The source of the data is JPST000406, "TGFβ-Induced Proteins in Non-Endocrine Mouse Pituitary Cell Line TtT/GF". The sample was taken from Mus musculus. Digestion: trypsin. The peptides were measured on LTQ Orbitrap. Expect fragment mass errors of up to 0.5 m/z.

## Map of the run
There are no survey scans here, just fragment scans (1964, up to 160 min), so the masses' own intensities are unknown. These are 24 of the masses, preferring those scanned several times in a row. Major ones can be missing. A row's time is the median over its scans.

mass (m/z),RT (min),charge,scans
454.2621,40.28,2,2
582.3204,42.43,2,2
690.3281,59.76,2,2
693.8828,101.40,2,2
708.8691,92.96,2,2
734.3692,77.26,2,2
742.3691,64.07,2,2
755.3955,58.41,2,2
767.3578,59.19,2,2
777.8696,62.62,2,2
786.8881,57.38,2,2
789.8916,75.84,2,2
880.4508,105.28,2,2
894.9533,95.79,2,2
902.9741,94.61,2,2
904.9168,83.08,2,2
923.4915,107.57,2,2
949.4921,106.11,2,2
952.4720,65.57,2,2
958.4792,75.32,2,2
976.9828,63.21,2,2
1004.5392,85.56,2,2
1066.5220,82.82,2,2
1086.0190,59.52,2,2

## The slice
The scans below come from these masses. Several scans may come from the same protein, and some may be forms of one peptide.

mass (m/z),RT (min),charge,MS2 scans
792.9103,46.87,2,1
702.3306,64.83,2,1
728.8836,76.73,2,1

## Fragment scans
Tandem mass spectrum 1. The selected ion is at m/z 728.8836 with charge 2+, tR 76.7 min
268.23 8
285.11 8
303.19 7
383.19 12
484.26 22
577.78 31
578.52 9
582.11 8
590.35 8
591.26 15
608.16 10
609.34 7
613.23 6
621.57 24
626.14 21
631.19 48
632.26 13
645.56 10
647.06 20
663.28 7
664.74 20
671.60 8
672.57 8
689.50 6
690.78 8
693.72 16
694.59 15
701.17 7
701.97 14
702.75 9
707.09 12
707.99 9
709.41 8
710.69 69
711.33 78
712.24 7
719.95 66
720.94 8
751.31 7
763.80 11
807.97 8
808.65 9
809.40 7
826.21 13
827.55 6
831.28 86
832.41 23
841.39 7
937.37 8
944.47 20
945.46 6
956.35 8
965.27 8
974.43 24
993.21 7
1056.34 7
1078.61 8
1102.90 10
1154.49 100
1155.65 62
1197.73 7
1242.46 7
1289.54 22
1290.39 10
Likeliest peptide: GASSPLITVFTDDK[Label:13C(6)]
Confidence: 0.99
Marked peaks: y10 at 1154.49; y7 at 831.28; precursor-H2O^2 at 719.95; y10 M+1 at 1155.65; y5 at 631.19; y10^2 at 577.78; y11^2 at 621.57; y7 M+1 at 832.41; y4 at 484.26; b7 at 626.14; y12^2 at 664.74; y8 at 944.47; y5 M+1 at 632.26; b9 at 826.21; y3 at 383.19; b7-H2O at 608.16; b8-H2O at 709.41; b4-H2O at 285.11; y2 at 268.23; b10-NH3 at 956.35; b4 at 303.19; b11-H2O at 1056.34; y5-H2O at 613.23

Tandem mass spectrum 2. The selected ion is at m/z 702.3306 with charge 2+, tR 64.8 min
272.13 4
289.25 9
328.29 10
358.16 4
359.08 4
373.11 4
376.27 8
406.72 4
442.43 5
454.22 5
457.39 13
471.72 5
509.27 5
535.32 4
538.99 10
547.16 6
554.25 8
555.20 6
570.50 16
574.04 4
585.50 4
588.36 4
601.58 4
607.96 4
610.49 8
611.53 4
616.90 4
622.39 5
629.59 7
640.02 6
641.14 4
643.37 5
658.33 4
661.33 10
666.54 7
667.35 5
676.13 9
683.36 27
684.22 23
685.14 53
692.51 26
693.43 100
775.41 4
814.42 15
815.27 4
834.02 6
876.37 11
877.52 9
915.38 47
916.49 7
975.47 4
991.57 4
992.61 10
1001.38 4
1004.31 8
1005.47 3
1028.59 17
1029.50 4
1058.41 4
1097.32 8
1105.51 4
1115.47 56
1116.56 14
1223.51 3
Likeliest peptide: C[Carbamidomethyl]QSLTEDLEFR[Label:13C(6)]
Confidence: 0.99
Marked peaks: precursor-H2O^2 at 693.43; y9 at 1115.47; y5 at 685.14; y7 at 915.38; y8 at 1028.59; y4 at 570.50; y6 at 814.42; y9 M+1 at 1116.56; y3 at 457.39; y2 at 328.29; b2 at 289.25; b3 at 376.27; y7 M+1 at 916.49; y10^2 at 622.39; b3-H2O at 358.16; y6 M+1 at 815.27; b9-H2O at 1058.41; b2-NH3 at 272.13; y8 M+1 at 1029.50; b10 at 1223.51

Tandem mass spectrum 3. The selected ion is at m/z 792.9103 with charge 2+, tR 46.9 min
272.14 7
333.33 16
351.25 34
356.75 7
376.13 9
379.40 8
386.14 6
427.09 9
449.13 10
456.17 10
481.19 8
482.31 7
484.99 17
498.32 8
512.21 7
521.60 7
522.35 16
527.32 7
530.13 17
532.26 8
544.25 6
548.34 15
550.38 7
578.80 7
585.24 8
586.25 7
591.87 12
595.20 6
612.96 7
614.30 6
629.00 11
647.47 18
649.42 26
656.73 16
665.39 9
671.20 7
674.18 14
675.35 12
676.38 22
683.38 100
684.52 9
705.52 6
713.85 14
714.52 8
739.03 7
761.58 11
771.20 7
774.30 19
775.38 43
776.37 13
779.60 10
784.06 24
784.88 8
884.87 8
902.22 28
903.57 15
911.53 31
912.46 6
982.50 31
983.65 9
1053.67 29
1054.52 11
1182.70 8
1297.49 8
Likeliest peptide: SAEDEAADLPTK[Label:13C(6)]PTK[Label:13C(6)]
Confidence: 0.99
Marked peaks: y6 at 683.38; y3 at 351.25; y8 at 911.53; y9 at 982.50; y10 at 1053.67; b9 at 902.22; y12^2 at 649.42; precursor-H2O^2 at 784.06; b7 at 674.18; y13^2 at 713.85; y11^2 at 591.87; y10 M+1 at 1054.52; y8^2 at 456.17; y9 M+1 at 983.65; y6-H2O at 665.39; y6 M+1 at 684.52; b5 at 532.26; y11 at 1182.70; b6-H2O at 585.24; y12 at 1297.49; b8-H2O at 771.20; y10^2 at 527.32; y8 M+1 at 912.46

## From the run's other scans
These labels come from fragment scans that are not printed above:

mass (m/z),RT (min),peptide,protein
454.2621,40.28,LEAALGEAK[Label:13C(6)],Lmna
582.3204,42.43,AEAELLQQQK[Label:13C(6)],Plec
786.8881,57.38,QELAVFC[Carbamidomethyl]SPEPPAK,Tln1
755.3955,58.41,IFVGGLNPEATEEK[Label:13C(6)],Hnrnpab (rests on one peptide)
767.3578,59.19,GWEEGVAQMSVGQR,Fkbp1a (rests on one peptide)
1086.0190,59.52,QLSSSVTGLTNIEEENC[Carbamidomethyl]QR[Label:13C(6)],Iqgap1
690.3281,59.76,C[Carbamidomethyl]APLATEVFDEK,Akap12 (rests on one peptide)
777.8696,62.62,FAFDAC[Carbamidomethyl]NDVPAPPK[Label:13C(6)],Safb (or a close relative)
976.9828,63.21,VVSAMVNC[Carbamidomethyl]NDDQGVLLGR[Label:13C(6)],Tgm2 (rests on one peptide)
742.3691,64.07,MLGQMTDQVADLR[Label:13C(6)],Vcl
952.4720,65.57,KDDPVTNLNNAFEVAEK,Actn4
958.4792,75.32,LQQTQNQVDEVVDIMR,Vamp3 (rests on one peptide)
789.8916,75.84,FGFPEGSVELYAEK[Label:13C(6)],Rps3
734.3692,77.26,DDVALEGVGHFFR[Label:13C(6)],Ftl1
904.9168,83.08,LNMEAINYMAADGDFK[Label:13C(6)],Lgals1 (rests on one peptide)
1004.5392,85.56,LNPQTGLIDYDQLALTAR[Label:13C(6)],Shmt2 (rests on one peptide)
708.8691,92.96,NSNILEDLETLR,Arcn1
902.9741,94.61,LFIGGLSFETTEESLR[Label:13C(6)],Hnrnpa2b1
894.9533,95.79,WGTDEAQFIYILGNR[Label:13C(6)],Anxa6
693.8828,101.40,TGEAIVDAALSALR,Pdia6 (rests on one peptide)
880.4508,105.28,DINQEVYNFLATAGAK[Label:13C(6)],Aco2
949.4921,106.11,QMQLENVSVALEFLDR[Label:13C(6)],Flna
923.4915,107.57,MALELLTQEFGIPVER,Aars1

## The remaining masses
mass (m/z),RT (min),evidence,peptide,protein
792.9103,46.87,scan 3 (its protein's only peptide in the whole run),SAEDEAADLPTK[Label:13C(6)]PTK[Label:13C(6)],Pcnp (rests on one peptide)
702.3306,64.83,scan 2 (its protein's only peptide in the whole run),C[Carbamidomethyl]QSLTEDLEFR[Label:13C(6)],Lmnb1 (rests on one peptide)
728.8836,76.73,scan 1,GASSPLITVFTDDK[Label:13C(6)],Nomo1
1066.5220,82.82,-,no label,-